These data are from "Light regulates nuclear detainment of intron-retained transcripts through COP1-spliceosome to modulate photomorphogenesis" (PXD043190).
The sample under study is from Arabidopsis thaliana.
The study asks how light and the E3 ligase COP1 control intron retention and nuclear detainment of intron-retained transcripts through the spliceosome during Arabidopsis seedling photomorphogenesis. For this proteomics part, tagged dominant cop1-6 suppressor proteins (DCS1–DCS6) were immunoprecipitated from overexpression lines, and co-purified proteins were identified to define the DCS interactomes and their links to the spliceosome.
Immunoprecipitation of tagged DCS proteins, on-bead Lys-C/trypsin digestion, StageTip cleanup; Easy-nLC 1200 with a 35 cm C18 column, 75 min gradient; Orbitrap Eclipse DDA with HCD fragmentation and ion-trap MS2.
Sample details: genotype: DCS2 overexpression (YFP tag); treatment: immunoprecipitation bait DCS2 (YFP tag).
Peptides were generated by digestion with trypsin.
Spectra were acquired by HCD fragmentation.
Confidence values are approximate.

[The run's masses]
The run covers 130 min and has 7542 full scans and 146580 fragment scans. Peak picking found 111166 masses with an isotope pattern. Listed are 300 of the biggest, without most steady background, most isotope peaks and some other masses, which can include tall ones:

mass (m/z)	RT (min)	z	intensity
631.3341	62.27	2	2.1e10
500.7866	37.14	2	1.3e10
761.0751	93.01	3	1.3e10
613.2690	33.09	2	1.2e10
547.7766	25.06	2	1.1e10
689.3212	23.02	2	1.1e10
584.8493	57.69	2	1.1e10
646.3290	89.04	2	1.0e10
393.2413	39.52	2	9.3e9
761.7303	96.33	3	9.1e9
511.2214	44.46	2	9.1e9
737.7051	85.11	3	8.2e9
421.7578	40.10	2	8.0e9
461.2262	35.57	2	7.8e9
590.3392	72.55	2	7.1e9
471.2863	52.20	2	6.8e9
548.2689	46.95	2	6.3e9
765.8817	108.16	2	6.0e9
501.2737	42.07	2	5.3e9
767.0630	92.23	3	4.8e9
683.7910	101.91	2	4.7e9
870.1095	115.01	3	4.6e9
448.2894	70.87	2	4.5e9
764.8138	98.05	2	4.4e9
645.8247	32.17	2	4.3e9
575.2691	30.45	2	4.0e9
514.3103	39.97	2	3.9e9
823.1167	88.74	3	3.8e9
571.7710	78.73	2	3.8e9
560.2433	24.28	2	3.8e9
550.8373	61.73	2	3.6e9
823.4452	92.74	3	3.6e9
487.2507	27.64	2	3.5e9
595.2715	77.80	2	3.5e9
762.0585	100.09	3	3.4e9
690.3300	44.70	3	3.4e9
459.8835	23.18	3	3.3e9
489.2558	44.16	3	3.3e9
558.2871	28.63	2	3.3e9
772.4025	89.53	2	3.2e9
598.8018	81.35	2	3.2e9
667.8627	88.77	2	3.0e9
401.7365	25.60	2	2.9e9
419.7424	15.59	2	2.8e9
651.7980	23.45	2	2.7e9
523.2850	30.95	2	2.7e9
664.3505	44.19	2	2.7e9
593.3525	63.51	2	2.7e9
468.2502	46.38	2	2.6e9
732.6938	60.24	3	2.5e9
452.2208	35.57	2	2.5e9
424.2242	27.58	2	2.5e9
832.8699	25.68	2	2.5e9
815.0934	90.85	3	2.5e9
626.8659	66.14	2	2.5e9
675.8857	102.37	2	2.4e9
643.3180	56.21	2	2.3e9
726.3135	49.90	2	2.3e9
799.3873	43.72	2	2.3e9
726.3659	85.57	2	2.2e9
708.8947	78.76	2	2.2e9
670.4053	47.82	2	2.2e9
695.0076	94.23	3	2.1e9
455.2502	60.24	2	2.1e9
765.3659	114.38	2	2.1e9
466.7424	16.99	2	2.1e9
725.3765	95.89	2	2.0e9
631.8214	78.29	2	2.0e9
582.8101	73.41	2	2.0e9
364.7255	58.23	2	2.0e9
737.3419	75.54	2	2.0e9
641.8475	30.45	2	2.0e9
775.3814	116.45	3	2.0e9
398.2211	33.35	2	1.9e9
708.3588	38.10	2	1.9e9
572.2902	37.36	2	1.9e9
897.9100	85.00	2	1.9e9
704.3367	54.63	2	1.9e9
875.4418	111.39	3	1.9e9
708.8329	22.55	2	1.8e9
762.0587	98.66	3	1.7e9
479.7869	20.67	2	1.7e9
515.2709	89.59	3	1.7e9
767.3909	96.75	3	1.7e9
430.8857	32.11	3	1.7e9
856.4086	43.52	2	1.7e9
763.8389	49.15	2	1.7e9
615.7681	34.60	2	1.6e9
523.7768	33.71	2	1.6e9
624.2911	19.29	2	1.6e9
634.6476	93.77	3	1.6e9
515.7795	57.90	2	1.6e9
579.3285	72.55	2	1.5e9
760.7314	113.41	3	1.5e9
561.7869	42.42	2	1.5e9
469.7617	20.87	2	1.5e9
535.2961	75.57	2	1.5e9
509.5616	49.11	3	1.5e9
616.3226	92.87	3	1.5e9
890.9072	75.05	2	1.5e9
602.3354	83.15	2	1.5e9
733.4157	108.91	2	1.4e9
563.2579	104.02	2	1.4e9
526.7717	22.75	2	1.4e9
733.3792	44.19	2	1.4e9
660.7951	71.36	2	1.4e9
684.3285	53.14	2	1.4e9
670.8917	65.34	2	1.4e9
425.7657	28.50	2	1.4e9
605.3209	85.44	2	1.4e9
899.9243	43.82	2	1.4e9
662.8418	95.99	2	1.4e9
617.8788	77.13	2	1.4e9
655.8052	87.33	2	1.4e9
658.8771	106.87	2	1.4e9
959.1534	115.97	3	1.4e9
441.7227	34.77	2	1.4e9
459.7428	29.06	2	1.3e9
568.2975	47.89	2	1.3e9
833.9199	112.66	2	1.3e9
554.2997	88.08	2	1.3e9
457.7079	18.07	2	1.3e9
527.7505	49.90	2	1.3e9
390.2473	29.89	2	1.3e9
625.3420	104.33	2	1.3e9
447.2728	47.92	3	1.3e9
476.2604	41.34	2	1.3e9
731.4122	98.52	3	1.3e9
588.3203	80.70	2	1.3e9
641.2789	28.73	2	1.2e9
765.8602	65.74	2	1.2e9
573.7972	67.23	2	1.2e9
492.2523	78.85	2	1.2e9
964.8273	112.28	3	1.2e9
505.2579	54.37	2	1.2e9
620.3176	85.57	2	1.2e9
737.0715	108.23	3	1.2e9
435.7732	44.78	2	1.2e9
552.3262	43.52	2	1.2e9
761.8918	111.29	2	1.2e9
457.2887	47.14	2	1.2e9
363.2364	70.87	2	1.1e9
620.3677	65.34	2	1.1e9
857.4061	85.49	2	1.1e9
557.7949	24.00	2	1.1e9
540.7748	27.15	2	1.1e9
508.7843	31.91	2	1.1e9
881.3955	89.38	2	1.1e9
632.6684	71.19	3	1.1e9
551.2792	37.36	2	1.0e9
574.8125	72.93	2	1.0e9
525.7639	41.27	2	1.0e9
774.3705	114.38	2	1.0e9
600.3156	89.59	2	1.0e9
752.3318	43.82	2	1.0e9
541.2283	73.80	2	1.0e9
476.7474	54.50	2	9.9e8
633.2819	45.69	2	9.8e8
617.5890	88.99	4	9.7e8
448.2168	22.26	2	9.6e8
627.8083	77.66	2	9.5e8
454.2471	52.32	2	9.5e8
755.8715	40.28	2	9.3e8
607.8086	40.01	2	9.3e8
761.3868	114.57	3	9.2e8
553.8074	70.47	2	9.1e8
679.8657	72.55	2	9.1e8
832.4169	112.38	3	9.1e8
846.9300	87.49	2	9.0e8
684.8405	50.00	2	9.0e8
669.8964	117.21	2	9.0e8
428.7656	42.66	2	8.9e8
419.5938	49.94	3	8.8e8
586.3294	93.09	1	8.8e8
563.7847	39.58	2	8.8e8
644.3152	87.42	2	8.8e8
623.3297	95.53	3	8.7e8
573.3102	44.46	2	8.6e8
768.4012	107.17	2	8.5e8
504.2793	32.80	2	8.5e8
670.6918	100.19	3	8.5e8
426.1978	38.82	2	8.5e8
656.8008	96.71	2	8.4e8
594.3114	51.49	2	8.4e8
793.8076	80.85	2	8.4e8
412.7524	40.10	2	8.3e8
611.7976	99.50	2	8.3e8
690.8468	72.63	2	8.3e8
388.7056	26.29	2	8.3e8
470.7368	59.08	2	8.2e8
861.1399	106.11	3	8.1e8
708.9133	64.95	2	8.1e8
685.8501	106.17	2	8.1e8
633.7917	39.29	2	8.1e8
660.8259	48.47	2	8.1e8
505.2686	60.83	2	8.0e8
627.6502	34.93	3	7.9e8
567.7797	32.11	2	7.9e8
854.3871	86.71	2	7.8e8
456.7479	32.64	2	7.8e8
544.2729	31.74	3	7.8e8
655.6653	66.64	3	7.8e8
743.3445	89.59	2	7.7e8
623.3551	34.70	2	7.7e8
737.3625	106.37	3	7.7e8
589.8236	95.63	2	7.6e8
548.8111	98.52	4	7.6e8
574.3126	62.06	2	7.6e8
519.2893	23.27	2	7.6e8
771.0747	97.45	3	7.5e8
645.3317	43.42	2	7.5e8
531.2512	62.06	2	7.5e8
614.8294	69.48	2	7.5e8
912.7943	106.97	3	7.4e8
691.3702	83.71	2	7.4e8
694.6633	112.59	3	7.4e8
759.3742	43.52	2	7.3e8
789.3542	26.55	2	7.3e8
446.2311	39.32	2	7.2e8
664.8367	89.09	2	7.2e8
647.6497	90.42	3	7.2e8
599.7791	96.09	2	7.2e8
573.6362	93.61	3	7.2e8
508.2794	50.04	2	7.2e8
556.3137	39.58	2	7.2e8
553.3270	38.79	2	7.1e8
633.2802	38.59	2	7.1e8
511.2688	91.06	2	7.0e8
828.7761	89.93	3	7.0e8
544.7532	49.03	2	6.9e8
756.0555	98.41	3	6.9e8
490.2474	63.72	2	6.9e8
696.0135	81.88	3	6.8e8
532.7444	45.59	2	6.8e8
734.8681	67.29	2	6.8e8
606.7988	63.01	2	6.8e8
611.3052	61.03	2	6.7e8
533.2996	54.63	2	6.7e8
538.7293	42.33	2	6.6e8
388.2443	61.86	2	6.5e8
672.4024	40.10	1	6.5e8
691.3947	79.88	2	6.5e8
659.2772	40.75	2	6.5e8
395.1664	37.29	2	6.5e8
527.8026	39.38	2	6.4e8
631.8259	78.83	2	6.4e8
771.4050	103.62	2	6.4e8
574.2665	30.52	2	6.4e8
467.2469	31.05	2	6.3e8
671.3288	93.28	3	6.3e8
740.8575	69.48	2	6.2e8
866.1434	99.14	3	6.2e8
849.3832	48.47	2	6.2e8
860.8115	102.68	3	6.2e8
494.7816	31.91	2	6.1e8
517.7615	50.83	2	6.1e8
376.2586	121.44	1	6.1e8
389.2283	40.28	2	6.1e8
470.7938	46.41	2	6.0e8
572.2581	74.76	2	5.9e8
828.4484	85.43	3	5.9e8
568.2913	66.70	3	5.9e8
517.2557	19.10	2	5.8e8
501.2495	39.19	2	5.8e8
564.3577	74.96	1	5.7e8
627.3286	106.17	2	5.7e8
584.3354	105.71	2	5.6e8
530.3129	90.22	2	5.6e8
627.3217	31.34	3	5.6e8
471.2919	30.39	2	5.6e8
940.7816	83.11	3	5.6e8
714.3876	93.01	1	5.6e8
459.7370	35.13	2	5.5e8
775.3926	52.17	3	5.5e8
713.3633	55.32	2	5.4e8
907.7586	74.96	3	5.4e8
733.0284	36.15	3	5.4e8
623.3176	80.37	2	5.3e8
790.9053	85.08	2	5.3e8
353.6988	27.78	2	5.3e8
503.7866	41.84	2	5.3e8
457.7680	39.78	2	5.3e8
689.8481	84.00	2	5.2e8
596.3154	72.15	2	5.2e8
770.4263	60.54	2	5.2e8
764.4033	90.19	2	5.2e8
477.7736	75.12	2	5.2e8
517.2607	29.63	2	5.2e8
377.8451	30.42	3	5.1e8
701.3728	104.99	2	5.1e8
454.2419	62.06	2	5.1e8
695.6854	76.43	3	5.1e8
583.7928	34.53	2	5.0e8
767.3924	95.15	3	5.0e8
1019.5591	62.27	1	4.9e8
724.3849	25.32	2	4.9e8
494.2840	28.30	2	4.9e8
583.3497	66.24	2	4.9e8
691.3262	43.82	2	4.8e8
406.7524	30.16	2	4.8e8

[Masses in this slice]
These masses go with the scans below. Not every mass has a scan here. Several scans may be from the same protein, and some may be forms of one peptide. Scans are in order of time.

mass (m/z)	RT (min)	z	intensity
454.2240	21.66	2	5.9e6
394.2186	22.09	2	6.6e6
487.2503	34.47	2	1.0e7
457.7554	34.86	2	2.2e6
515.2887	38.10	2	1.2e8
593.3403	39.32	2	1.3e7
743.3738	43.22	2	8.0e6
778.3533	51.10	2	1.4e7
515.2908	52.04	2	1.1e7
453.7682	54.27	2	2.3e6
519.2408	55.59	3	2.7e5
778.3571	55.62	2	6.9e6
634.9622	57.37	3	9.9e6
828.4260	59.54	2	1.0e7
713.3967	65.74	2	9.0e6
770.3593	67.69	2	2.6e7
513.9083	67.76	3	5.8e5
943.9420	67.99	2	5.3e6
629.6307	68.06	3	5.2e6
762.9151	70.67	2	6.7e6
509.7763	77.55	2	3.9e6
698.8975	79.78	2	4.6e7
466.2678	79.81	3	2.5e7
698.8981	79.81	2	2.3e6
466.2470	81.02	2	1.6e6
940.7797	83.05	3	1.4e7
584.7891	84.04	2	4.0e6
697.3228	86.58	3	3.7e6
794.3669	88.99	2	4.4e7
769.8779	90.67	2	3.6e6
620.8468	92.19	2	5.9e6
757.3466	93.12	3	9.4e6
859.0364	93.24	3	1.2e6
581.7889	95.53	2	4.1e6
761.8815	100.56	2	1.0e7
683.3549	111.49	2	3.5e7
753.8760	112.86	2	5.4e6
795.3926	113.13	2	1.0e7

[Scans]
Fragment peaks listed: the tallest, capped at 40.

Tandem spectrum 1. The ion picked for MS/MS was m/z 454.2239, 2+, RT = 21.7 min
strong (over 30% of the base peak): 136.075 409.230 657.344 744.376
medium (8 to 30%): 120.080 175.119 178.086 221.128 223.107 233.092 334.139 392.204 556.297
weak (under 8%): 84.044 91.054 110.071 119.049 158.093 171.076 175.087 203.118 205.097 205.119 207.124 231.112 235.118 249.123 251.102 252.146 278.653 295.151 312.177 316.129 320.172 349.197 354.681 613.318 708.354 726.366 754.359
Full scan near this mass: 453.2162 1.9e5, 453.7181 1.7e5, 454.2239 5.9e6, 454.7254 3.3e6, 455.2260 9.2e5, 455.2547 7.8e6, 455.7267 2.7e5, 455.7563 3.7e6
Suggested sequence: YSTFPHR, probability 99%
Source protein: Small ribosomal subunit protein uS5c (rps5, P93014)
Assignments: y1+ (175.119); y2+ (312.177); y3+ (409.230); y4+ (556.297); y4++ (278.653); y5+ (657.344); y6+ (744.376); b2+ (251.102); y1-NH3+ (158.093); y2-NH3+ (295.151); y3-NH3+ (392.204); y5-H2O++ (320.172); y6-H2O+ (726.366); b2-H2O+ (233.092); b3-H2O+ (334.139); a2+ (223.107); internal PH-CO (207.124); internal TF-CO (221.128); internal TF-H2O (231.112); internal PH (235.118); internal TF (249.123); imm H (110.071); imm F (120.080); imm Y (136.075)

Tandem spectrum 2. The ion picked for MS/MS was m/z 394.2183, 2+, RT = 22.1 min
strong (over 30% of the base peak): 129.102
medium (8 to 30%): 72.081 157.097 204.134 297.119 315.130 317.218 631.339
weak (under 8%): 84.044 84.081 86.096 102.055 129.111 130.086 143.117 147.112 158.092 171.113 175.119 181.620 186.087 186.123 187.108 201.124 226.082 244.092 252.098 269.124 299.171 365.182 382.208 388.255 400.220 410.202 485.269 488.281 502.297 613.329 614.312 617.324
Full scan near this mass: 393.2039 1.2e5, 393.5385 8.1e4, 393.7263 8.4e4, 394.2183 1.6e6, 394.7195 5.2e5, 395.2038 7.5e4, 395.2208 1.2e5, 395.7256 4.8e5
Suggested sequence: GVENALGK, probability 99%
Source protein: Small ribosomal subunit protein uS5c (rps5, P93014)
Assignments: y1+ (147.112); y2+ (204.134); y3+ (317.218); y4+ (388.255); y5+ (502.297); y6+ (631.339); b2+ (157.097); y1-NH3+ (130.086); y2-H2O+ (186.123); y2-NH3+ (187.108); y5-NH3+ (485.269); y6-H2O+ (613.329); y6-NH3+ (614.312); a2+ (129.102); internal LG-CO (143.117); internal NA-CO (158.092); internal LG (171.113); internal NA (186.087); internal EN-H2O (226.082); internal EN (244.092); internal ENA-H2O (297.119); internal NAL (299.171); internal ENA (315.130); imm V (72.081); imm E-H2O (84.044); imm K-NH3 (84.081); imm L/I (86.096); imm E (102.055)

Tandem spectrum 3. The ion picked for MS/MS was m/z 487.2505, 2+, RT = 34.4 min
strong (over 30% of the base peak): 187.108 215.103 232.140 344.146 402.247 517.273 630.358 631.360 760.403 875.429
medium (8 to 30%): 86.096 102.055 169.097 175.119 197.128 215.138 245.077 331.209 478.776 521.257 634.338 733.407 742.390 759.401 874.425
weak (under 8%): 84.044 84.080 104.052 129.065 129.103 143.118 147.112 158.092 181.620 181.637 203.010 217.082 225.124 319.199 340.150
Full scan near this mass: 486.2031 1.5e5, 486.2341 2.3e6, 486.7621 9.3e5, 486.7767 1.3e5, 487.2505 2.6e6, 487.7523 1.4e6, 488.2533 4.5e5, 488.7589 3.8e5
Suggested sequence: VDEIDAVGR, probability 99%
Source protein: ATP-dependent zinc metalloprotease FTSH 2, chloroplastic (FTSH2, O80860) (or a close relative)
Assignments: y1+ (175.119); y2+ (232.140); y3+ (331.209); y4+ (402.247); y5+ (517.273); y6+ (630.358); y7+ (759.401); y8+ (874.425); b2+ (215.103); b3+ (344.146); y1-NH3+ (158.092); a2+ (187.108); internal DE-CO (217.082); internal DE (245.077); imm E-H2O (84.044); imm L/I (86.096); imm E (102.055)

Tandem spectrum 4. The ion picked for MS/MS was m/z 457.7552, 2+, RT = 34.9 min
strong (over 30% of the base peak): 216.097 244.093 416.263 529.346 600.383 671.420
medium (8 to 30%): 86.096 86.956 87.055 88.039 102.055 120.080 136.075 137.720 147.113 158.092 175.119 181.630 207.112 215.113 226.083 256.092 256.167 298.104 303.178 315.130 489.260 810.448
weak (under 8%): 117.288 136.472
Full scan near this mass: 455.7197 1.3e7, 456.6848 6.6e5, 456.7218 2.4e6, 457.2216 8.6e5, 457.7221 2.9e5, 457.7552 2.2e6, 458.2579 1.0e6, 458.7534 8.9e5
Suggested sequence: NEAAILAGR, probability 95%
Source protein: ATP-dependent zinc metalloprotease FTSH 2, chloroplastic (FTSH2, O80860) (or a close relative)
Assignments: y1+ (175.119); y3+ (303.178); y4+ (416.263); y5+ (529.346); y6+ (600.383); y7+ (671.420); b2+ (244.093); b3+ (315.130); y1-NH3+ (158.092); y2-NH3+ (215.113); b2-H2O+ (226.083); b3-NH3+ (298.104); a1+ (87.055); a2+ (216.097); internal AAI (256.167); imm L/I (86.096); imm E (102.055)

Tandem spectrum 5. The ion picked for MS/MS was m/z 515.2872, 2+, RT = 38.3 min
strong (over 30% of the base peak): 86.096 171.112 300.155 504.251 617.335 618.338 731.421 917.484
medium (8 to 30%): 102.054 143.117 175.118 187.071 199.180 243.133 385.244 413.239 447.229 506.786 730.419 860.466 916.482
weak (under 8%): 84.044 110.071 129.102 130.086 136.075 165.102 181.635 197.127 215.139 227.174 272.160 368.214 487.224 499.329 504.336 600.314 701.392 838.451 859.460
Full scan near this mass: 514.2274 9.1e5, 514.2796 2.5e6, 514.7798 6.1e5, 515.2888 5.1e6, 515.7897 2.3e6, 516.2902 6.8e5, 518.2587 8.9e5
Suggested sequence: IGELIGGSQR, probability 99%
Source protein: Asparagine--tRNA ligase, chloroplastic/mitochondrial (SYNO, O48593)
Assignments: y1+ (175.118); y4+ (447.229); y5+ (504.251); y6+ (617.335); y7+ (730.419); y8+ (859.460); y9+ (916.482); b2+ (171.112); b3+ (300.155); b4+ (413.239); y5-NH3+ (487.224); y6-NH3+ (600.314); a2+ (143.117); a3+ (272.160); a4+ (385.244); internal GE (187.071); internal LI-CO (199.180); internal EL-CO (215.139); internal LI (227.174); internal EL (243.133); imm E-H2O (84.044); imm L/I (86.096); imm E (102.054)

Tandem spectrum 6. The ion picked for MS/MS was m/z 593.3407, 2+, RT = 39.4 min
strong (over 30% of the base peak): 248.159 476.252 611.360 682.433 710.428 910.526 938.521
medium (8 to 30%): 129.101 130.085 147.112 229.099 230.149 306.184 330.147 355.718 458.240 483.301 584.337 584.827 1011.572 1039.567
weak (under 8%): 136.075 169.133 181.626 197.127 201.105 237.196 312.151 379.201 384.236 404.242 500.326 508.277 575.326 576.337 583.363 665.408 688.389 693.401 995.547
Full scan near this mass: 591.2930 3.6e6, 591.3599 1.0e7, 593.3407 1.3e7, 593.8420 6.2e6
Suggested sequence: RNIVQVPMTK, probability 99%
Source protein: Small ribosomal subunit protein uS5c (rps5, P93014)
Assignments: y1+ (147.112); y2+ (248.159); y3+ (379.201); y4+ (476.252); y5+ (575.326); b3+ (384.236); b4+ (483.301); b5+ (611.360); b5++ (306.184); b6+ (710.428); b6++ (355.718); b7++ (404.242); b8+ (938.521); b9+ (1039.567); y1-H2O+ (129.101); y1-NH3+ (130.085); y2-H2O+ (230.149); y4-H2O+ (458.240); y9-H2O+ (1011.572); b6-NH3+ (693.401); a5+ (583.363); a6+ (682.433); a8+ (910.526); p-H2O++ (584.337); p-NH3++ (584.827); internal VP-CO (169.133); internal VP (197.127); internal PM-CO (201.105); internal PM (229.099); internal PMT (330.147)

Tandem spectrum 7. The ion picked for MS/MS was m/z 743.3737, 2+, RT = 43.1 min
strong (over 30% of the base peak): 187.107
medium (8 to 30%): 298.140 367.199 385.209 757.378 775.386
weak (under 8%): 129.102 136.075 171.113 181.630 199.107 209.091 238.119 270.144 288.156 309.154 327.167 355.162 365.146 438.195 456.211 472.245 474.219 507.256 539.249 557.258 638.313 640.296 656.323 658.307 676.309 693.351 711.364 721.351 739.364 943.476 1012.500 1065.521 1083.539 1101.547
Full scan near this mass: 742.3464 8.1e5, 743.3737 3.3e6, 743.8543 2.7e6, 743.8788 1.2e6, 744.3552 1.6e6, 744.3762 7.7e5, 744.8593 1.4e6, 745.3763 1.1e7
Suggested sequence: VPSSTTTTPASAPTPA, probability 90%
Source protein: ATP-dependent zinc metalloprotease FTSH 2, chloroplastic (FTSH2, O80860)
Assignments: y2+ (187.107); y3+ (288.156); y4+ (385.209); y8+ (711.364); b5+ (472.245); b8+ (775.386); b10+ (943.476); b12+ (1101.547); y3-H2O+ (270.144); y4-H2O+ (367.199); b7-H2O+ (656.323); b8-H2O+ (757.378); b11-H2O+ (1012.500); b12-H2O+ (1083.539); internal TP-CO (171.113); internal TP (199.107); internal PASA (327.167); internal PSSTT (474.219)

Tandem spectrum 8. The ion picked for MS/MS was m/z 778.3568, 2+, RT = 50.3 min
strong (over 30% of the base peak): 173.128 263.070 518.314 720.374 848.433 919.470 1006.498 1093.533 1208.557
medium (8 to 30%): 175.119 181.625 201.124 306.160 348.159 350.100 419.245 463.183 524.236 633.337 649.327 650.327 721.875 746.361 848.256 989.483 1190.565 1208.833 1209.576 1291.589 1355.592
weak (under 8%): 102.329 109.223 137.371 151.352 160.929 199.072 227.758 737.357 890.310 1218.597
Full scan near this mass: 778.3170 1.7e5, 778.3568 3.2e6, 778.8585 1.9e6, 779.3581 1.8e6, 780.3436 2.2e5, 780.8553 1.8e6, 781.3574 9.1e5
Suggested sequence: SLM(+15.99)DSSAQSDVIMR, probability 99%
Source protein: ATP-dependent zinc metalloprotease FTSH 2, chloroplastic (FTSH2, O80860)
Assignments: y1+ (175.119); y2+ (306.160); y3+ (419.245); y4+ (518.314); y5+ (633.337); y6+ (720.374); y7+ (848.433); y8+ (919.470); y9+ (1006.498); y10+ (1093.533); y11+ (1208.557); y12+ (1355.592); b2+ (201.124); b3+ (348.159); b4+ (463.183); y9-NH3+ (989.483); y12-CH4SO+ (1291.589); a2+ (173.128); p-CH4SO++ (746.361); internal M(+15.99)D (263.070); internal M(+15.99)DS (350.100)

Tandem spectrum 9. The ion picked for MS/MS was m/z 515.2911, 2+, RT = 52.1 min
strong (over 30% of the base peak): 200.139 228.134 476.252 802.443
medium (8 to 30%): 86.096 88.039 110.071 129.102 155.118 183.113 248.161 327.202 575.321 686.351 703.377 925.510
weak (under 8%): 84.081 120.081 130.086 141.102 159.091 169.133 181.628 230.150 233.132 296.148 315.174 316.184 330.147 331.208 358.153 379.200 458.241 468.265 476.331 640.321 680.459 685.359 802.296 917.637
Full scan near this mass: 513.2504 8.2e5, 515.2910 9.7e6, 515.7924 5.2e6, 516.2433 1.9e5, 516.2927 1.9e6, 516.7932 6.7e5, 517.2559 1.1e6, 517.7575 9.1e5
Relative to scan 6, this peptide measures about 156.10 Da lighter. Recurring here: scan 6's y2+, y3+, y4+ and y5+. Shifted by that mass: that scan's b3+ to 228.134 (b2+ here), b4+ to 327.202 (b3+ here).
Suggested sequence: NIVQVPMTK, probability 99%
Source protein: Small ribosomal subunit protein uS5c (rps5, P93014)
Assignments: y2+ (248.161); y3+ (379.200); y4+ (476.252); y5+ (575.321); y6+ (703.377); y7+ (802.443); b2+ (228.134); b3+ (327.202); y1-H2O+ (129.102); y1-NH3+ (130.086); y2-H2O+ (230.150); y4-H2O+ (458.241); y6-NH3+ (686.351); a2+ (200.139); internal PMT (330.147); imm K-NH3 (84.081); imm L/I (86.096)

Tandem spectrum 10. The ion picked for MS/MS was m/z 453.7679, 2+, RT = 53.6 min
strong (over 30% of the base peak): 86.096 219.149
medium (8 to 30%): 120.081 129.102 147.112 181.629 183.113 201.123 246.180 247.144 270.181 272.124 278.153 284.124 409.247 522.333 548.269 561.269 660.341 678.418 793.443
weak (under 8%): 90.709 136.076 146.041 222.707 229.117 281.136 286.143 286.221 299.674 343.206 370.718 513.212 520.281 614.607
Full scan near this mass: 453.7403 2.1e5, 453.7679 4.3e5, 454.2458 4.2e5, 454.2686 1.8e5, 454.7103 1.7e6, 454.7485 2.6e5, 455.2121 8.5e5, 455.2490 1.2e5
Suggested sequence: IDGVLYVK, probability 99%
Source protein: hypothetical protein (AT9943_LOCUS16861, A0A7G2F177)
Assignments: y1+ (147.112); y2+ (246.180); y3+ (409.247); y4+ (522.333); y6+ (678.418); y7+ (793.443); b2+ (229.117); b3+ (286.143); y1-H2O+ (129.102); a2+ (201.123); internal GVL (270.181); internal DGV (272.124); imm L/I (86.096); imm Y (136.076)

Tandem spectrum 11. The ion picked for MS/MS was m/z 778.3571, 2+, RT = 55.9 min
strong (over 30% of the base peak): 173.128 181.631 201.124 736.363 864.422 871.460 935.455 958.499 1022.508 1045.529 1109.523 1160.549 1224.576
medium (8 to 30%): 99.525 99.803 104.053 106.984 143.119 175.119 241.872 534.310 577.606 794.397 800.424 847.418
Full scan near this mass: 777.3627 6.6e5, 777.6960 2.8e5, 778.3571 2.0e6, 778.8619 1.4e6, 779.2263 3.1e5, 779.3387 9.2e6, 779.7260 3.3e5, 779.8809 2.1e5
Suggested sequence: SLMDSSAQSDVIM(+15.99)R, probability 99%
Source protein: ATP-dependent zinc metalloprotease FTSH 2, chloroplastic (FTSH2, O80860)
Assignments: y1+ (175.119); y4+ (534.310); y6+ (736.363); y7+ (864.422); y8+ (935.455); y9+ (1022.508); y10+ (1109.523); b2+ (201.124); y7-CH4SO+ (800.424); y8-CH4SO+ (871.460); y9-CH4SO+ (958.499); y10-CH4SO+ (1045.529); y11-CH4SO+ (1160.549); a2+ (173.128); imm M (104.053)

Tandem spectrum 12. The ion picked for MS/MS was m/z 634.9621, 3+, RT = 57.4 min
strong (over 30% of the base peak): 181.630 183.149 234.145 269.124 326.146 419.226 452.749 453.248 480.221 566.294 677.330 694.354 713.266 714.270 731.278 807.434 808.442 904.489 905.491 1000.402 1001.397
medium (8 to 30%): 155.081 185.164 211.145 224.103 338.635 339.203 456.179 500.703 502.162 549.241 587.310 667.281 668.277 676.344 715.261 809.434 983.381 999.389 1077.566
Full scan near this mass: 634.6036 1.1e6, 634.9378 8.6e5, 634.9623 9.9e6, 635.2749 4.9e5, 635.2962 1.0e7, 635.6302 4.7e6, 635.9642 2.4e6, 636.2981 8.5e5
Suggested sequence: SGGGM(+15.99)GGPGGPGNPLQFGQSK, probability 90%
Source protein: ATP-dependent zinc metalloprotease FTSH 2, chloroplastic (FTSH2, O80860)
Assignments: y2+ (234.145); y4+ (419.226); y5+ (566.294); y6+ (694.354); y7+ (807.434); y8+ (904.489); y8++ (452.749); b10+ (731.278); b13+ (999.389); y6-H2O+ (676.344); y6-NH3+ (677.330); b10-CH4SO+ (667.281); b10-H2O+ (713.266); internal GP (155.081); internal PL-CO (183.149); internal PL (211.145); internal PGN (269.124); internal GPGN (326.146); internal PLQ (339.203); internal NPLQ (453.248); internal PGGPGN (480.221)

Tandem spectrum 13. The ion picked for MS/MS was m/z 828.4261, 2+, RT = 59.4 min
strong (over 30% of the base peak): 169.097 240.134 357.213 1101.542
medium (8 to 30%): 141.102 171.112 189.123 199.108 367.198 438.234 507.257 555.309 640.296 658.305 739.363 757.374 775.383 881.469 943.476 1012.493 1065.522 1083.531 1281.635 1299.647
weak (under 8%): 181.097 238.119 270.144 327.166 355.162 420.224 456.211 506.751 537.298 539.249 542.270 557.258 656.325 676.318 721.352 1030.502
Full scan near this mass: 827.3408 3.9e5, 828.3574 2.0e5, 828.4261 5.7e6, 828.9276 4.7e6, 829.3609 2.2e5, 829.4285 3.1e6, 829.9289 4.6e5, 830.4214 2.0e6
Compared with scan 7, the neutral mass is about 170.10 Da heavier. The peaks in common include that scan's b8+, b10+ and b12+. Moved by the same mass: that scan's y2+ to 357.213 (y4+ here), y4+ to 555.309 (y6+ here), y8+ to 881.469 (y10+ here).
Suggested sequence: VPSSTTTTPASAPTPAAV, probability 90%
Source protein: ATP-dependent zinc metalloprotease FTSH 2, chloroplastic (FTSH2, O80860)
Assignments: y2+ (189.123); y4+ (357.213); y6+ (555.309); y10+ (881.469); b8+ (775.383); b10+ (943.476); b11+ (1030.502); b12+ (1101.542); b14+ (1299.647); y2-H2O+ (171.112); y6-H2O+ (537.298); b7-H2O+ (656.325); b8-H2O+ (757.374); b11-H2O+ (1012.493); b12-H2O+ (1083.531); b14-H2O+ (1281.635); internal PA-CO (141.102); internal PA (169.097); internal TP-H2O (181.097); internal TP (199.108); internal PAA (240.134); internal TPA (270.144); internal PASA (327.166); internal APTP (367.198); internal PTPAA (438.234)

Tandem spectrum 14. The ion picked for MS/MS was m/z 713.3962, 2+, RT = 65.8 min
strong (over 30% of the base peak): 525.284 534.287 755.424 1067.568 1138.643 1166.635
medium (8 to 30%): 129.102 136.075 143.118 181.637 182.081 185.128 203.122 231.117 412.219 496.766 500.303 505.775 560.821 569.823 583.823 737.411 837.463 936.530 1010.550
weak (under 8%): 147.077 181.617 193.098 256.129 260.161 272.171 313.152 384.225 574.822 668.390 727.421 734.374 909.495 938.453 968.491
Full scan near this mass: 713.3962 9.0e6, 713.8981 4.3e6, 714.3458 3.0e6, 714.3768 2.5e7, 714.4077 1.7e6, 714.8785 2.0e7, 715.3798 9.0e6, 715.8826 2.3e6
Suggested sequence: VMLRPASPGTGVIAG, probability 99%
Source protein: Small ribosomal subunit protein uS5c (rps5, P93014)
Assignments: y2+ (147.077); y3+ (260.161); b2+ (231.117); b4+ (500.303); b6+ (668.390); b7+ (755.424); b9+ (909.495); b10+ (1010.550); b10++ (505.775); b11+ (1067.568); b11++ (534.287); b12+ (1166.635); b12++ (583.823); b7-H2O+ (737.411); b10-H2O++ (496.766); b11-H2O++ (525.284); b12-H2O++ (574.822); a2+ (203.122); a12+ (1138.643); internal IA (185.128); internal PAS (256.129); internal ASPG (313.152); internal PGTGV (412.219)

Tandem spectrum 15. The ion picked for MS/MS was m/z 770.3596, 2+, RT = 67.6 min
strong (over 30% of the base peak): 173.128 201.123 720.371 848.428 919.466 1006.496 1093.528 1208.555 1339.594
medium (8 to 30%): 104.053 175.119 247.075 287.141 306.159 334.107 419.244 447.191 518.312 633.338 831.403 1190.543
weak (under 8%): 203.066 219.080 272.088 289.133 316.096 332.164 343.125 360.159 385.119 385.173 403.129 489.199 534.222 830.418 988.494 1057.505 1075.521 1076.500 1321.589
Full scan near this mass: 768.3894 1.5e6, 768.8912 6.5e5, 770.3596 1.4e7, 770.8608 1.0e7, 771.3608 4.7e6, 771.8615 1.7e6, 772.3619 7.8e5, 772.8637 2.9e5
Against scan 8, this peptide measures about 15.99 Da lighter. Shared peaks include that scan's y4+, y5+, y6+, y7+, y8+, y9+, y10+ and y11+. Shifted by that mass: scan 8's b3+ to 332.164, b4+ to 447.191, y12+ to 1339.594.
Suggested sequence: SLMDSSAQSDVIMR, probability 99%
Source protein: ATP-dependent zinc metalloprotease FTSH 2, chloroplastic (FTSH2, O80860)
Assignments: y1+ (175.119); y2+ (306.159); y3+ (419.244); y4+ (518.312); y5+ (633.338); y6+ (720.371); y7+ (848.428); y8+ (919.466); y9+ (1006.496); y10+ (1093.528); y11+ (1208.555); y12+ (1339.594); b2+ (201.123); b3+ (332.164); b4+ (447.191); b5+ (534.222); y2-NH3+ (289.133); y7-H2O+ (830.418); y7-NH3+ (831.403); y9-H2O+ (988.494); y10-H2O+ (1075.521); y10-NH3+ (1076.500); y11-H2O+ (1190.543); y12-H2O+ (1321.589); a2+ (173.128); internal DS (203.066); internal MD-CO (219.080); internal MD (247.075); internal MDS-H2O (316.096); internal MDS (334.107); internal LMD (360.159); imm M (104.053)

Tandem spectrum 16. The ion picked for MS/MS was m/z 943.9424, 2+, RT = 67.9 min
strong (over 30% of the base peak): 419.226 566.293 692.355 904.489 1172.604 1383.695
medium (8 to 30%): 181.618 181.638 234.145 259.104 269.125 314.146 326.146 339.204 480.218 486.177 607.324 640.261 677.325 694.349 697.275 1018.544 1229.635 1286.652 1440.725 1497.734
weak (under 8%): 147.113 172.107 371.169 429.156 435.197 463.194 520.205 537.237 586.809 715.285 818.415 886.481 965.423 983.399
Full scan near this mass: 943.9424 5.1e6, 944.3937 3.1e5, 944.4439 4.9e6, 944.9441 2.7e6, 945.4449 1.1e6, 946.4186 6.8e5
Compared with scan 12, this peptide measures about 15.99 Da lighter. Recurring here: scan 12's y2+, y4+, y5+, y6+ and y8+. Moved by the same mass: that scan's b10+ to 715.285, b13+ to 983.399.
Suggested sequence: SGGGMGGPGGPGNPLQFGQSK, probability 99%
Source protein: ATP-dependent zinc metalloprotease FTSH 2, chloroplastic (FTSH2, O80860)
Assignments: y1+ (147.113); y2+ (234.145); y4+ (419.226); y5+ (566.293); y6+ (694.349); y8+ (904.489); y9+ (1018.544); y11+ (1172.604); y11++ (586.809); y12+ (1229.635); y13+ (1286.652); y14+ (1383.695); y14++ (692.355); y15+ (1440.725); y16+ (1497.734); b4+ (259.104); b10+ (715.285); b13+ (983.399); y6-NH3+ (677.325); y8-H2O+ (886.481); b6-H2O+ (429.156); b7-H2O+ (486.177); b10-H2O+ (697.275); internal PGN (269.125); internal GPGN (326.146); internal PLQ (339.204); internal PGGPGN (480.218); internal PGNPLQ (607.324)

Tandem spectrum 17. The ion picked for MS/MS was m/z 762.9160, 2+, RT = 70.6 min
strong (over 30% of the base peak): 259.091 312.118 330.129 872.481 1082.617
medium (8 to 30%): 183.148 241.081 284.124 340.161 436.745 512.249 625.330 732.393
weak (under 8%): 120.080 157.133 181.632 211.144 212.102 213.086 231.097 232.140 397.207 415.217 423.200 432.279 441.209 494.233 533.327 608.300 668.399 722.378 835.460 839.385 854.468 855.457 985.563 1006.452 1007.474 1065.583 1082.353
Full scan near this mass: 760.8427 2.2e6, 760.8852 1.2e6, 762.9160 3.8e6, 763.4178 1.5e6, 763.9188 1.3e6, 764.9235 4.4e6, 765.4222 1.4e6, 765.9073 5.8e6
Suggested sequence: EEAIPIPNQTAITK, probability 99%
Source protein: hypothetical protein (AT9943_LOCUS16861, A0A7G2F177)
Assignments: y4+ (432.279); y5+ (533.327); y8+ (872.481); y8++ (436.745); y9+ (985.563); y10+ (1082.617); b2+ (259.091); b3+ (330.129); y8-H2O+ (854.468); y8-NH3+ (855.457); y10-NH3+ (1065.583); b2-H2O+ (241.081); b3-H2O+ (312.118); b7-H2O+ (732.393); a2+ (231.097); internal IP-CO (183.148); internal IP (211.144); internal PN (212.102); internal PNQ (340.161); internal PNQT (441.209); internal PNQTA (512.249); internal PNQTAI (625.330)

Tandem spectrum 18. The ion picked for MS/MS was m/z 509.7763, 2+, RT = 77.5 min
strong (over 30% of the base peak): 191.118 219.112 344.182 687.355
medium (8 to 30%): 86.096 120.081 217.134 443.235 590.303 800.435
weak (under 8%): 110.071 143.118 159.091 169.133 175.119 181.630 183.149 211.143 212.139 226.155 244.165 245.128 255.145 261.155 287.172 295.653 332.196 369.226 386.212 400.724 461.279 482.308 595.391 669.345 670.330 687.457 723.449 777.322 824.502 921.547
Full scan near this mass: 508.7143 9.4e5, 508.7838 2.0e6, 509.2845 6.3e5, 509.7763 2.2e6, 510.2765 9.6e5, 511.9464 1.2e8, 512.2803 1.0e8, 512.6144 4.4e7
Suggested sequence: AFLPFGGGPR, probability 99%
Source protein: Cytochrome P450 97B3, chloroplastic (CYP97B3, O23365)
Assignments: y1+ (175.119); y4+ (386.212); y5+ (443.235); y6+ (590.303); y6++ (295.653); y7+ (687.355); y7++ (344.182); y8+ (800.435); y8++ (400.724); b2+ (219.112); b3+ (332.196); y2-NH3+ (255.145); y7-NH3+ (670.330); a2+ (191.118); internal LP-CO (183.149); internal LP (211.143); internal PF-CO (217.134); internal PF (245.128); imm L/I (86.096); imm F (120.081)

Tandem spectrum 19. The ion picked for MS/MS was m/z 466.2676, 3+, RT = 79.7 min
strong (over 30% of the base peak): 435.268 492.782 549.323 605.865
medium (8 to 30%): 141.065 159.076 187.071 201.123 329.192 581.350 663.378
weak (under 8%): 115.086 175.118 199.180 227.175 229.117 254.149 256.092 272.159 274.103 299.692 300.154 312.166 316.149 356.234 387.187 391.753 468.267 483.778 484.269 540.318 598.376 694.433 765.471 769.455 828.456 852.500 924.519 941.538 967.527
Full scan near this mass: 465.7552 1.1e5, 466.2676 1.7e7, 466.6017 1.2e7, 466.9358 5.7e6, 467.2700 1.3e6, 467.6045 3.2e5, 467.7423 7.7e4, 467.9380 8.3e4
Suggested sequence: ADILDSALLRPGR, probability 99%
Source protein: ATP-dependent zinc metalloprotease FTSH 2, chloroplastic (FTSH2, O80860) (or a close relative)
Assignments: y1+ (175.118); y3+ (329.192); y5+ (598.376); y5++ (299.692); y6++ (356.234); y7++ (391.753); y8++ (435.268); y9++ (492.782); y10++ (549.323); y11++ (605.865); y12++ (663.378); b2+ (187.071); b3+ (300.154); y3-NH3+ (312.166); y4-NH3+ (468.267); y5-NH3+ (581.350); y6-NH3+ (694.433); y7-NH3+ (765.471); y8-NH3+ (852.500); y9-NH3+ (967.527); y9-H2O++ (483.778); y9-NH3++ (484.269); y10-H2O++ (540.318); a2+ (159.076); a3+ (272.159); internal IL-CO (199.180); internal DI-CO (201.123); internal IL (227.175); internal DI (229.117); internal DSA-H2O (256.092); internal DSA (274.103); internal LDS (316.149); internal LDSA (387.187)

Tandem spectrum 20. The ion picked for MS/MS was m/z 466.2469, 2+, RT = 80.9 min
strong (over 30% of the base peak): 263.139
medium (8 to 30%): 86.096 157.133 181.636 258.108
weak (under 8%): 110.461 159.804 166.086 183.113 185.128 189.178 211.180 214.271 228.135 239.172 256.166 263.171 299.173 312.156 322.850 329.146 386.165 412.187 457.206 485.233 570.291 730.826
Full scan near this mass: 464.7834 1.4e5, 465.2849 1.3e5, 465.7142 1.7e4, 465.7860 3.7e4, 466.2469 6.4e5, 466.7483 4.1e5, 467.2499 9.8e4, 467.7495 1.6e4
Suggested sequence: AIAGEAGVPF, probability 99%
Source protein: ATP-dependent zinc metalloprotease FTSH 2, chloroplastic (FTSH2, O80860) (or a close relative)
Assignments: y1+ (166.086); y2+ (263.139); b2+ (185.128); b3+ (256.166); b7+ (570.291); a2+ (157.133); internal AGV (228.135); internal AGE (258.108); internal AGEA (329.146); imm L/I (86.096)

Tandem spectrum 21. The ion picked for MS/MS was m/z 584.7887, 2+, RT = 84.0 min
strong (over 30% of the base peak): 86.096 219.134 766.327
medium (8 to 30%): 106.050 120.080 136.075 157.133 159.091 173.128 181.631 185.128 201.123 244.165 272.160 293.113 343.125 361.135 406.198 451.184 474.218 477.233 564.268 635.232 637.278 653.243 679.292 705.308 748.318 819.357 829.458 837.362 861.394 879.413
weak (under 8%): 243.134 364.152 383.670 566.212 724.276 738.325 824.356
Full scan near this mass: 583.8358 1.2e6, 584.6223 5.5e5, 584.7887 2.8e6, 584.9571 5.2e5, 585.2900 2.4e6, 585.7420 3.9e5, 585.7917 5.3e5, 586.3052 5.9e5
Suggested sequence: LSDSAYEIALS, probability 99%
Source protein: ATP-dependent zinc metalloprotease FTSH 2, chloroplastic (FTSH2, O80860)
Assignments: y1+ (106.050); y2+ (219.134); b2+ (201.123); b5+ (474.218); b6+ (637.278); b7+ (766.327); b8+ (879.413); y3-H2O+ (272.160); b7-H2O+ (748.318); b8-H2O+ (861.394); a2+ (173.128); a7+ (738.325); internal IA-CO (157.133); internal IA (185.128); internal EI (243.134); internal YE (293.113); internal SDSA (361.135); internal AYE (364.152); internal YEI (406.198); internal SAYE (451.184); internal AYEI (477.233); imm L/I (86.096); imm Y (136.075)

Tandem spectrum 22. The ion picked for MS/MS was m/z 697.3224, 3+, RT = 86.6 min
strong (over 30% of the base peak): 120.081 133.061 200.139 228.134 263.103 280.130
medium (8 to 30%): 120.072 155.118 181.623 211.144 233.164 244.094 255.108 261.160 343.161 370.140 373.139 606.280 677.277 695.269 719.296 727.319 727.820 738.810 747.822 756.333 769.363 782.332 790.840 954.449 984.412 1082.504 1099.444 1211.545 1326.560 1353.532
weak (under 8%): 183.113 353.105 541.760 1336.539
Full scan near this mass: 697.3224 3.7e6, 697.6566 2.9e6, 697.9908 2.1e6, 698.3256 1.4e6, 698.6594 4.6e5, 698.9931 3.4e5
Suggested sequence: NIDFAAHNAQEDQGSVLFN, probability 99%
Source protein: ATP-dependent zinc metalloprotease FTSH 2, chloroplastic (FTSH2, O80860)
Assignments: y1+ (133.061); y2+ (280.130); b2+ (228.134); b3+ (343.161); b7+ (769.363); b9+ (954.449); b10+ (1082.504); b10++ (541.760); b11+ (1211.545); b11++ (606.280); b13++ (727.820); b14++ (756.333); y2-NH3+ (263.103); b14-NH3++ (747.822); b15-H2O++ (790.840); a2+ (200.139); internal LF-CO (233.164); internal DQ (244.094); internal LF (261.160); internal QED (373.139); imm F (120.081)

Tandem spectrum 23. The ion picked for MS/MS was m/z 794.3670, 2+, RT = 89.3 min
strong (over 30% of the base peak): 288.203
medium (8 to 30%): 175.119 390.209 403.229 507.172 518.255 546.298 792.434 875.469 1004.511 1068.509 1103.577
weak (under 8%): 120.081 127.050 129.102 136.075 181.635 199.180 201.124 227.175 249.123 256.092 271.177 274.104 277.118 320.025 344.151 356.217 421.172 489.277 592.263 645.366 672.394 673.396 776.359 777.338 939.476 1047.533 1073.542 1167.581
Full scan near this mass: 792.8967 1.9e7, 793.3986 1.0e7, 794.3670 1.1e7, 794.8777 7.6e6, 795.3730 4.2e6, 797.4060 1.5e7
Suggested sequence: GSEFVEM(+15.99)FVGVGASR, probability 90%
Source protein: ATP-dependent zinc metalloprotease FTSH 2, chloroplastic (FTSH2, O80860) (or a close relative)
Assignments: y1+ (175.119); y4+ (390.209); y5+ (489.277); y6+ (546.298); y7+ (645.366); y8+ (792.434); y9+ (939.476); y10+ (1068.509); y11+ (1167.581); b3+ (274.104); b4+ (421.172); y9-CH4SO+ (875.469); y10-CH4SO+ (1004.511); y11-CH4SO+ (1103.577); b2-H2O+ (127.050); b3-H2O+ (256.092); imm F (120.081)

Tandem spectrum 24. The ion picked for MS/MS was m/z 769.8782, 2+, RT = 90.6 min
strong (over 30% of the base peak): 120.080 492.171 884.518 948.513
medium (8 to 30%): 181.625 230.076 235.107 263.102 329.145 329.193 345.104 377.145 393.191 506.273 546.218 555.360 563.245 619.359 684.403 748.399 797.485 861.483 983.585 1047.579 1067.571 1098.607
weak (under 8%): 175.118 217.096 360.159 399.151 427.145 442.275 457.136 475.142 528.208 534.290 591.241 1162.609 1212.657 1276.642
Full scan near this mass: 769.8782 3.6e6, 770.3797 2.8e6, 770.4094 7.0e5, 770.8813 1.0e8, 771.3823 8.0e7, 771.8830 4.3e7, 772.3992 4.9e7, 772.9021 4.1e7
Suggested sequence: FDNDVSLEIIAM(+15.99)R, probability 99%
Source protein: ATP-dependent zinc metalloprotease FTSH 2, chloroplastic (FTSH2, O80860)
Assignments: y1+ (175.118); y3+ (393.191); y4+ (506.273); y5+ (619.359); y6+ (748.399); y7+ (861.483); y8+ (948.513); y9+ (1047.579); y10+ (1162.609); y11+ (1276.642); b2+ (263.102); b3+ (377.145); b4+ (492.171); b5+ (591.241); y3-CH4SO+ (329.193); y4-CH4SO+ (442.275); y5-CH4SO+ (555.360); y6-CH4SO+ (684.403); y7-CH4SO+ (797.485); y8-CH4SO+ (884.518); y9-CH4SO+ (983.585); y10-CH4SO+ (1098.607); y11-CH4SO+ (1212.657); b4-NH3+ (475.142); a2+ (235.107); a5+ (563.245); internal DN (230.076); internal NDV (329.145); internal DND (345.104); imm F (120.080)

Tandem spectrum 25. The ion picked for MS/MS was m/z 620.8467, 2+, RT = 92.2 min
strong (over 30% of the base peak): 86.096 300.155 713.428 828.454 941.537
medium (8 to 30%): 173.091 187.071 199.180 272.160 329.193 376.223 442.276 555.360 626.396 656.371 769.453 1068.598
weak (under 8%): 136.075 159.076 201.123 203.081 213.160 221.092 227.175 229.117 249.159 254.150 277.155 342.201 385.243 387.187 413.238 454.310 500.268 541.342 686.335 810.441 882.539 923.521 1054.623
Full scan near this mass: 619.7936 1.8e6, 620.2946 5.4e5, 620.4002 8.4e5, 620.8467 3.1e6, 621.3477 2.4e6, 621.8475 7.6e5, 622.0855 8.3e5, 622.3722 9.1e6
Relative to scan 19, the neutral mass is about 156.10 Da lighter. The peaks in common include that scan's b2+ and b3+. Shifted by that mass: that scan's y3+ to 173.091 (y2+ here), y5+ to 442.276 (y4+ here).
Suggested sequence: ADILDSALLRPG, probability 99%
Source protein: ATP-dependent zinc metalloprotease FTSH 2, chloroplastic (FTSH2, O80860) (or a close relative)
Assignments: y2+ (173.091); y3+ (329.193); y4+ (442.276); y5+ (555.360); y6+ (626.396); y7+ (713.428); y8+ (828.454); y9+ (941.537); y10+ (1054.623); b2+ (187.071); b3+ (300.155); b4+ (413.238); b7+ (686.335); b10+ (1068.598); y8-H2O+ (810.441); y9-H2O+ (923.521); a2+ (159.076); a3+ (272.160); a4+ (385.243); internal IL-CO (199.180); internal DI-CO (201.123); internal IL (227.175); internal DI (229.117); internal DIL (342.201); internal LDSA (387.187); internal ALLR (454.310); imm L/I (86.096)

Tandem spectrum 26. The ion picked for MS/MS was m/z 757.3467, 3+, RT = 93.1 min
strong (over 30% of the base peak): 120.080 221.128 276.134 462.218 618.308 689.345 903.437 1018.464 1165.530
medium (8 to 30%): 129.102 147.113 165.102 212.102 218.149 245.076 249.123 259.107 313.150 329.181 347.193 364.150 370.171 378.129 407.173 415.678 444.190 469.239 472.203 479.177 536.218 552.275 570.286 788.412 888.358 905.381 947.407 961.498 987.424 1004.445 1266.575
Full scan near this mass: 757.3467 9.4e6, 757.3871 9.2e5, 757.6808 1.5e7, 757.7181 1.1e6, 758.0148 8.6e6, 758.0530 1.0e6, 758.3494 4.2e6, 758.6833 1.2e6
Suggested sequence: FQMEPNTGVTFDDVAGVDEAK, probability 99%
Source protein: ATP-dependent zinc metalloprotease FTSH 2, chloroplastic (FTSH2, O80860) (or a close relative)
Assignments: y1+ (147.113); y2+ (218.149); y3+ (347.193); y4+ (462.218); y6+ (618.308); y7+ (689.345); y8+ (788.412); y9+ (903.437); y10+ (1018.464); y11+ (1165.530); y12+ (1266.575); b2+ (276.134); b3+ (407.173); b4+ (536.218); b8+ (905.381); b9+ (1004.445); y1-H2O+ (129.102); y3-H2O+ (329.181); b2-NH3+ (259.107); b8-NH3+ (888.358); b9-NH3+ (987.424); internal PN (212.102); internal TF-CO (221.128); internal DE (245.076); internal TF (249.123); internal PNT (313.150); internal TFD (364.150); internal PNTG (370.171); internal FDD (378.129); internal PNTGV (469.239); internal TFDD (479.177); internal PNTGVT (570.286); imm F (120.080)

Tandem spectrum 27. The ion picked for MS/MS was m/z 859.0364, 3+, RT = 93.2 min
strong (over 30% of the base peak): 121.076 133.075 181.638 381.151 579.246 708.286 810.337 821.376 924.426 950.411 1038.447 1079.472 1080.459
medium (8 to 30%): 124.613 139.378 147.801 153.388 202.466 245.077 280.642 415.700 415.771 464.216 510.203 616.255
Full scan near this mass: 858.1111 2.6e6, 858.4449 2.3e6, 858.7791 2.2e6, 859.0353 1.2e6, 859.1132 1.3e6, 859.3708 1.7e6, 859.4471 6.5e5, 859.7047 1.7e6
Suggested sequence: DHQETQALDETDLEELEDMGEK, probability 90%
Source protein: hypothetical protein (AT9943_LOCUS16861, A0A7G2F177)
Assignments: y4+ (464.216); y5+ (579.246); y6+ (708.286); y7+ (821.376); y8+ (950.411); b3+ (381.151); b7+ (810.337); b9+ (1038.447); internal DE (245.077)

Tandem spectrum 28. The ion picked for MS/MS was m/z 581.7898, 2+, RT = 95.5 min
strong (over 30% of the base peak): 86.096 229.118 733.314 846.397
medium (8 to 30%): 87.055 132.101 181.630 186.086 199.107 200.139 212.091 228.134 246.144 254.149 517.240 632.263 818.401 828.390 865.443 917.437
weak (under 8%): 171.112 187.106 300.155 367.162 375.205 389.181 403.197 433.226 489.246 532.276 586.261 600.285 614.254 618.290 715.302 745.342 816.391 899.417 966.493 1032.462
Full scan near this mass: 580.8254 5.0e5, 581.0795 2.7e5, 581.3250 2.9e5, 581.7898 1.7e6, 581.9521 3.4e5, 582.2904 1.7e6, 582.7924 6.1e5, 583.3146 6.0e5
Suggested sequence: TPGFSGADLANL, probability 99%
Source protein: ATP-dependent zinc metalloprotease FTSH 2, chloroplastic (FTSH2, O80860) (or a close relative)
Assignments: y1+ (132.101); y2+ (246.144); b2+ (199.107); b4+ (403.197); b7+ (618.290); b8+ (733.314); b9+ (846.397); b10+ (917.437); y2-NH3+ (229.118); y3-NH3+ (300.155); b8-H2O+ (715.302); b9-H2O+ (828.390); b10-H2O+ (899.417); a2+ (171.112); a3+ (228.134); a4+ (375.205); a9+ (818.401); internal AN (186.086); internal PGFS (389.181); internal PGFSGA (517.240); imm L/I (86.096); imm N (87.055)

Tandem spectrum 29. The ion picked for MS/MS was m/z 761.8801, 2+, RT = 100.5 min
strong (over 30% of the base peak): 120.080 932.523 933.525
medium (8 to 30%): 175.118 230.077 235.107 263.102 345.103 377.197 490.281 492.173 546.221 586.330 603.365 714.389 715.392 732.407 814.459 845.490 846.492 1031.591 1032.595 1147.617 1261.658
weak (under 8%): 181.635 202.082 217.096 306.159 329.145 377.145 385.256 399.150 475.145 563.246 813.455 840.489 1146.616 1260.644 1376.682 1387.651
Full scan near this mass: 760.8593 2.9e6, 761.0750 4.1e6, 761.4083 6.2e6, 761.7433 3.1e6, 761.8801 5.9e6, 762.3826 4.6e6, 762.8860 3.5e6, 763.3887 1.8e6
Compared with scan 24, the neutral mass is about 16.00 Da lighter. The peaks in common include scan 24's b2+, b3+, b4+ and y1+. Shifted by that mass: that scan's y3+ to 377.197, y4+ to 490.281, y5+ to 603.365, y6+ to 732.407, y7+ to 845.490.
Suggested sequence: FDNDVSLEIIAMR, probability 99%
Source protein: ATP-dependent zinc metalloprotease FTSH 2, chloroplastic (FTSH2, O80860)
Assignments: y1+ (175.118); y2+ (306.159); y3+ (377.197); y4+ (490.281); y5+ (603.365); y6+ (732.407); y7+ (845.490); y8+ (932.523); y9+ (1031.591); y10+ (1146.616); b2+ (263.102); b3+ (377.145); b4+ (492.173); y6-H2O+ (714.389); b4-NH3+ (475.145); a2+ (235.107); internal DN-CO (202.082); internal DN (230.077); internal NDV (329.145); internal DND (345.103); imm F (120.080)

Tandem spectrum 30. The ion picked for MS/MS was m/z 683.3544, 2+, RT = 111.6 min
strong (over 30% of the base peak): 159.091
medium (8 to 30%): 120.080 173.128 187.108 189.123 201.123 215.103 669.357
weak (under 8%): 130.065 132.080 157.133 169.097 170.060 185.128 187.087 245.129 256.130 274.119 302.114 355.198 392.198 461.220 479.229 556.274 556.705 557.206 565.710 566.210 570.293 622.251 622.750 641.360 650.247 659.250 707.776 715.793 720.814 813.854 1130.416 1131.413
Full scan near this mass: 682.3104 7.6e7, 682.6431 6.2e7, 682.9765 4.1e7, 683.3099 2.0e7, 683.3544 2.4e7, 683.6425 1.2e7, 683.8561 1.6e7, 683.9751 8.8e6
Suggested sequence: AIAGEAGVPFFSIS, probability 45%; AIAGEAGVPFFSLS, probability 10%; something unlisted, probability 45%
Source protein: ATP-dependent zinc metalloprotease FTSH 2, chloroplastic (FTSH2, O80860) (or a close relative), if the peptide is right
Assignments for the first candidate: b2+ (185.128); b7+ (570.293); b8+ (669.357); y2-H2O+ (201.123); a2+ (157.133); a8+ (641.360); imm F (120.080)

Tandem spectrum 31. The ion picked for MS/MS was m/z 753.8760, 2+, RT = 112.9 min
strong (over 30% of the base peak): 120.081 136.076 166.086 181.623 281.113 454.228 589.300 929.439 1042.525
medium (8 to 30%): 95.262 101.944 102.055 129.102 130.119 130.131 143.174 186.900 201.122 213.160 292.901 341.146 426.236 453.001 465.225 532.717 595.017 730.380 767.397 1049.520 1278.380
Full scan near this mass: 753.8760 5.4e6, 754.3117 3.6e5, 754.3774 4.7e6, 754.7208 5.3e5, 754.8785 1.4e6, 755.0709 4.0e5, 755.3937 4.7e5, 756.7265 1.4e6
Suggested sequence: SPGALYPNEIIADF, probability 90%
Source protein: Cytochrome P450 97B3, chloroplastic (CYP97B3, O23365)
Assignments: y1+ (166.086); y2+ (281.113); b5+ (426.236); b6+ (589.300); b9+ (929.439); b10+ (1042.525); internal PNE (341.146); internal PNEI (454.228); imm E (102.055); imm F (120.081); imm Y (136.076)

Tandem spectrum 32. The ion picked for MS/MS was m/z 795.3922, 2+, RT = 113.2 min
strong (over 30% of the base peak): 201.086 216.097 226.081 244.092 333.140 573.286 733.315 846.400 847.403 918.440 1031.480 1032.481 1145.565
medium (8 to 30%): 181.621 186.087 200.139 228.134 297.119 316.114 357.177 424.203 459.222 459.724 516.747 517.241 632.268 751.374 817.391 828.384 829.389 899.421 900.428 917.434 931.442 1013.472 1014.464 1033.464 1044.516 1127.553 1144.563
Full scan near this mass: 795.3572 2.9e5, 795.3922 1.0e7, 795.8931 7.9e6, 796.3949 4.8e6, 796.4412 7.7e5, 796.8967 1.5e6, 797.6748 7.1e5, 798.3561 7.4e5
Against scan 28, this peptide measures about 427.20 Da heavier. The peaks in common include that scan's b8+, b9+ and b10+.
Suggested sequence: TPGFSGADLANLLNEA, probability 90%
Source protein: ATP-dependent zinc metalloprotease FTSH 2, chloroplastic (FTSH2, O80860) (or a close relative)
Assignments: y3+ (333.140); b8+ (733.315); b9+ (846.400); b10+ (917.434); b11+ (1031.480); b12+ (1144.563); y2-H2O+ (201.086); y3-NH3+ (316.114); b9-H2O+ (828.384); b10-H2O+ (899.421); b11-H2O+ (1013.472); a3+ (228.134); internal SGA (216.097); internal GAD (244.092); internal LNE (357.177); internal PGFSGA (517.241)

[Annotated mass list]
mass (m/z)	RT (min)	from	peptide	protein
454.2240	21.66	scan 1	YSTFPHR	rps5
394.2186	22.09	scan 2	GVENALGK	rps5
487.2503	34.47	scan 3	VDEIDAVGR	FTSH2 (or a close relative)
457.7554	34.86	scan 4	NEAAILAGR	FTSH2 (or a close relative)
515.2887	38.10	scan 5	IGELIGGSQR	SYNO
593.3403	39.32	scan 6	RNIVQVPMTK	rps5
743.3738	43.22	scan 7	VPSSTTTTPASAPTPA	FTSH2
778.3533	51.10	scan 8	SLM(+15.99)DSSAQSDVIMR	FTSH2
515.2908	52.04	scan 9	NIVQVPMTK	rps5
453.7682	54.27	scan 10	IDGVLYVK	hypothetical protein (A0A7G2F177)
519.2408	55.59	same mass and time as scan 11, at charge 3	SLMDSSAQSDVIM(+15.99)R	FTSH2
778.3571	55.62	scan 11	SLMDSSAQSDVIM(+15.99)R	FTSH2
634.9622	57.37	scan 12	SGGGM(+15.99)GGPGGPGNPLQFGQSK	FTSH2
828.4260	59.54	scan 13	VPSSTTTTPASAPTPAAV	FTSH2
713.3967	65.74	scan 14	VMLRPASPGTGVIAG	rps5
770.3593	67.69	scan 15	SLMDSSAQSDVIMR	FTSH2
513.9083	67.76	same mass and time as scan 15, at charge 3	SLMDSSAQSDVIMR	FTSH2
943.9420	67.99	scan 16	SGGGMGGPGGPGNPLQFGQSK	FTSH2
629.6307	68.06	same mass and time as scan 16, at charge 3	SGGGMGGPGGPGNPLQFGQSK	FTSH2
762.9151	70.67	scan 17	EEAIPIPNQTAITK	hypothetical protein (A0A7G2F177)
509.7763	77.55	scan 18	AFLPFGGGPR	CYP97B3
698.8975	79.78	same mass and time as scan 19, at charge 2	ADILDSALLRPGR	FTSH2 (or a close relative)
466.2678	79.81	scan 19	ADILDSALLRPGR	FTSH2 (or a close relative)
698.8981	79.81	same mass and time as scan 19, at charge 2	ADILDSALLRPGR	FTSH2 (or a close relative)
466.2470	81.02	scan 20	AIAGEAGVPF	FTSH2 (or a close relative)
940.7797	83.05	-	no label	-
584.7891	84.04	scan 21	LSDSAYEIALS	FTSH2
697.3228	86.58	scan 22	NIDFAAHNAQEDQGSVLFN	FTSH2
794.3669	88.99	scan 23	GSEFVEM(+15.99)FVGVGASR	FTSH2 (or a close relative)
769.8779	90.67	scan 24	FDNDVSLEIIAM(+15.99)R	FTSH2
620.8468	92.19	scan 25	ADILDSALLRPG	FTSH2 (or a close relative)
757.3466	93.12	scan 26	FQMEPNTGVTFDDVAGVDEAK	FTSH2 (or a close relative)
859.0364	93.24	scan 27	DHQETQALDETDLEELEDMGEK	hypothetical protein (A0A7G2F177)
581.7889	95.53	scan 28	TPGFSGADLANL	FTSH2 (or a close relative)
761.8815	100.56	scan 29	FDNDVSLEIIAMR	FTSH2
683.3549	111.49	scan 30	AIAGEAGVPFFSIS (only a guess)	FTSH2 (or a close relative), if the peptide is right
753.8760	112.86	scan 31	SPGALYPNEIIADF	CYP97B3
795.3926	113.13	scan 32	TPGFSGADLANLLNEA	FTSH2 (or a close relative)

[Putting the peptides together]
- Scans 1, 2, 6, 9 and 14: 5 peptides of Small ribosomal subunit protein uS5c (rps5, P93014). These scans cover residues 205-221, 231-245 and 256-263 of its 303 residues.
- Scans 3, 4, 7, 8, 11, 12, 13, 15, 16, 19, 20, 21, 22, 23, 24, 25, 26, 28, 29 and 32: 16 peptides of ATP-dependent zinc metalloprotease FTSH 2, chloroplastic (FTSH2, O80860). These scans cover residues 153-171, 193-213, 216-236, 279-288, 293-307, 325-333, 375-387, 415-449, 590-603, 625-635 and 678-695 of its 695 residues. 9 of the peptides could also come from a close relative. Scan 30 may belong here too.
- Scans 10, 17 and 27: 3 peptides of hypothetical protein (AT9943_LOCUS16861, A0A7G2F177). These scans cover residues 106-119, 126-133 and 352-373 of its 589 residues.
- Scans 18 and 31: 2 peptides of Cytochrome P450 97B3, chloroplastic (CYP97B3, O23365). These scans cover residues 500-523 of its 580 residues.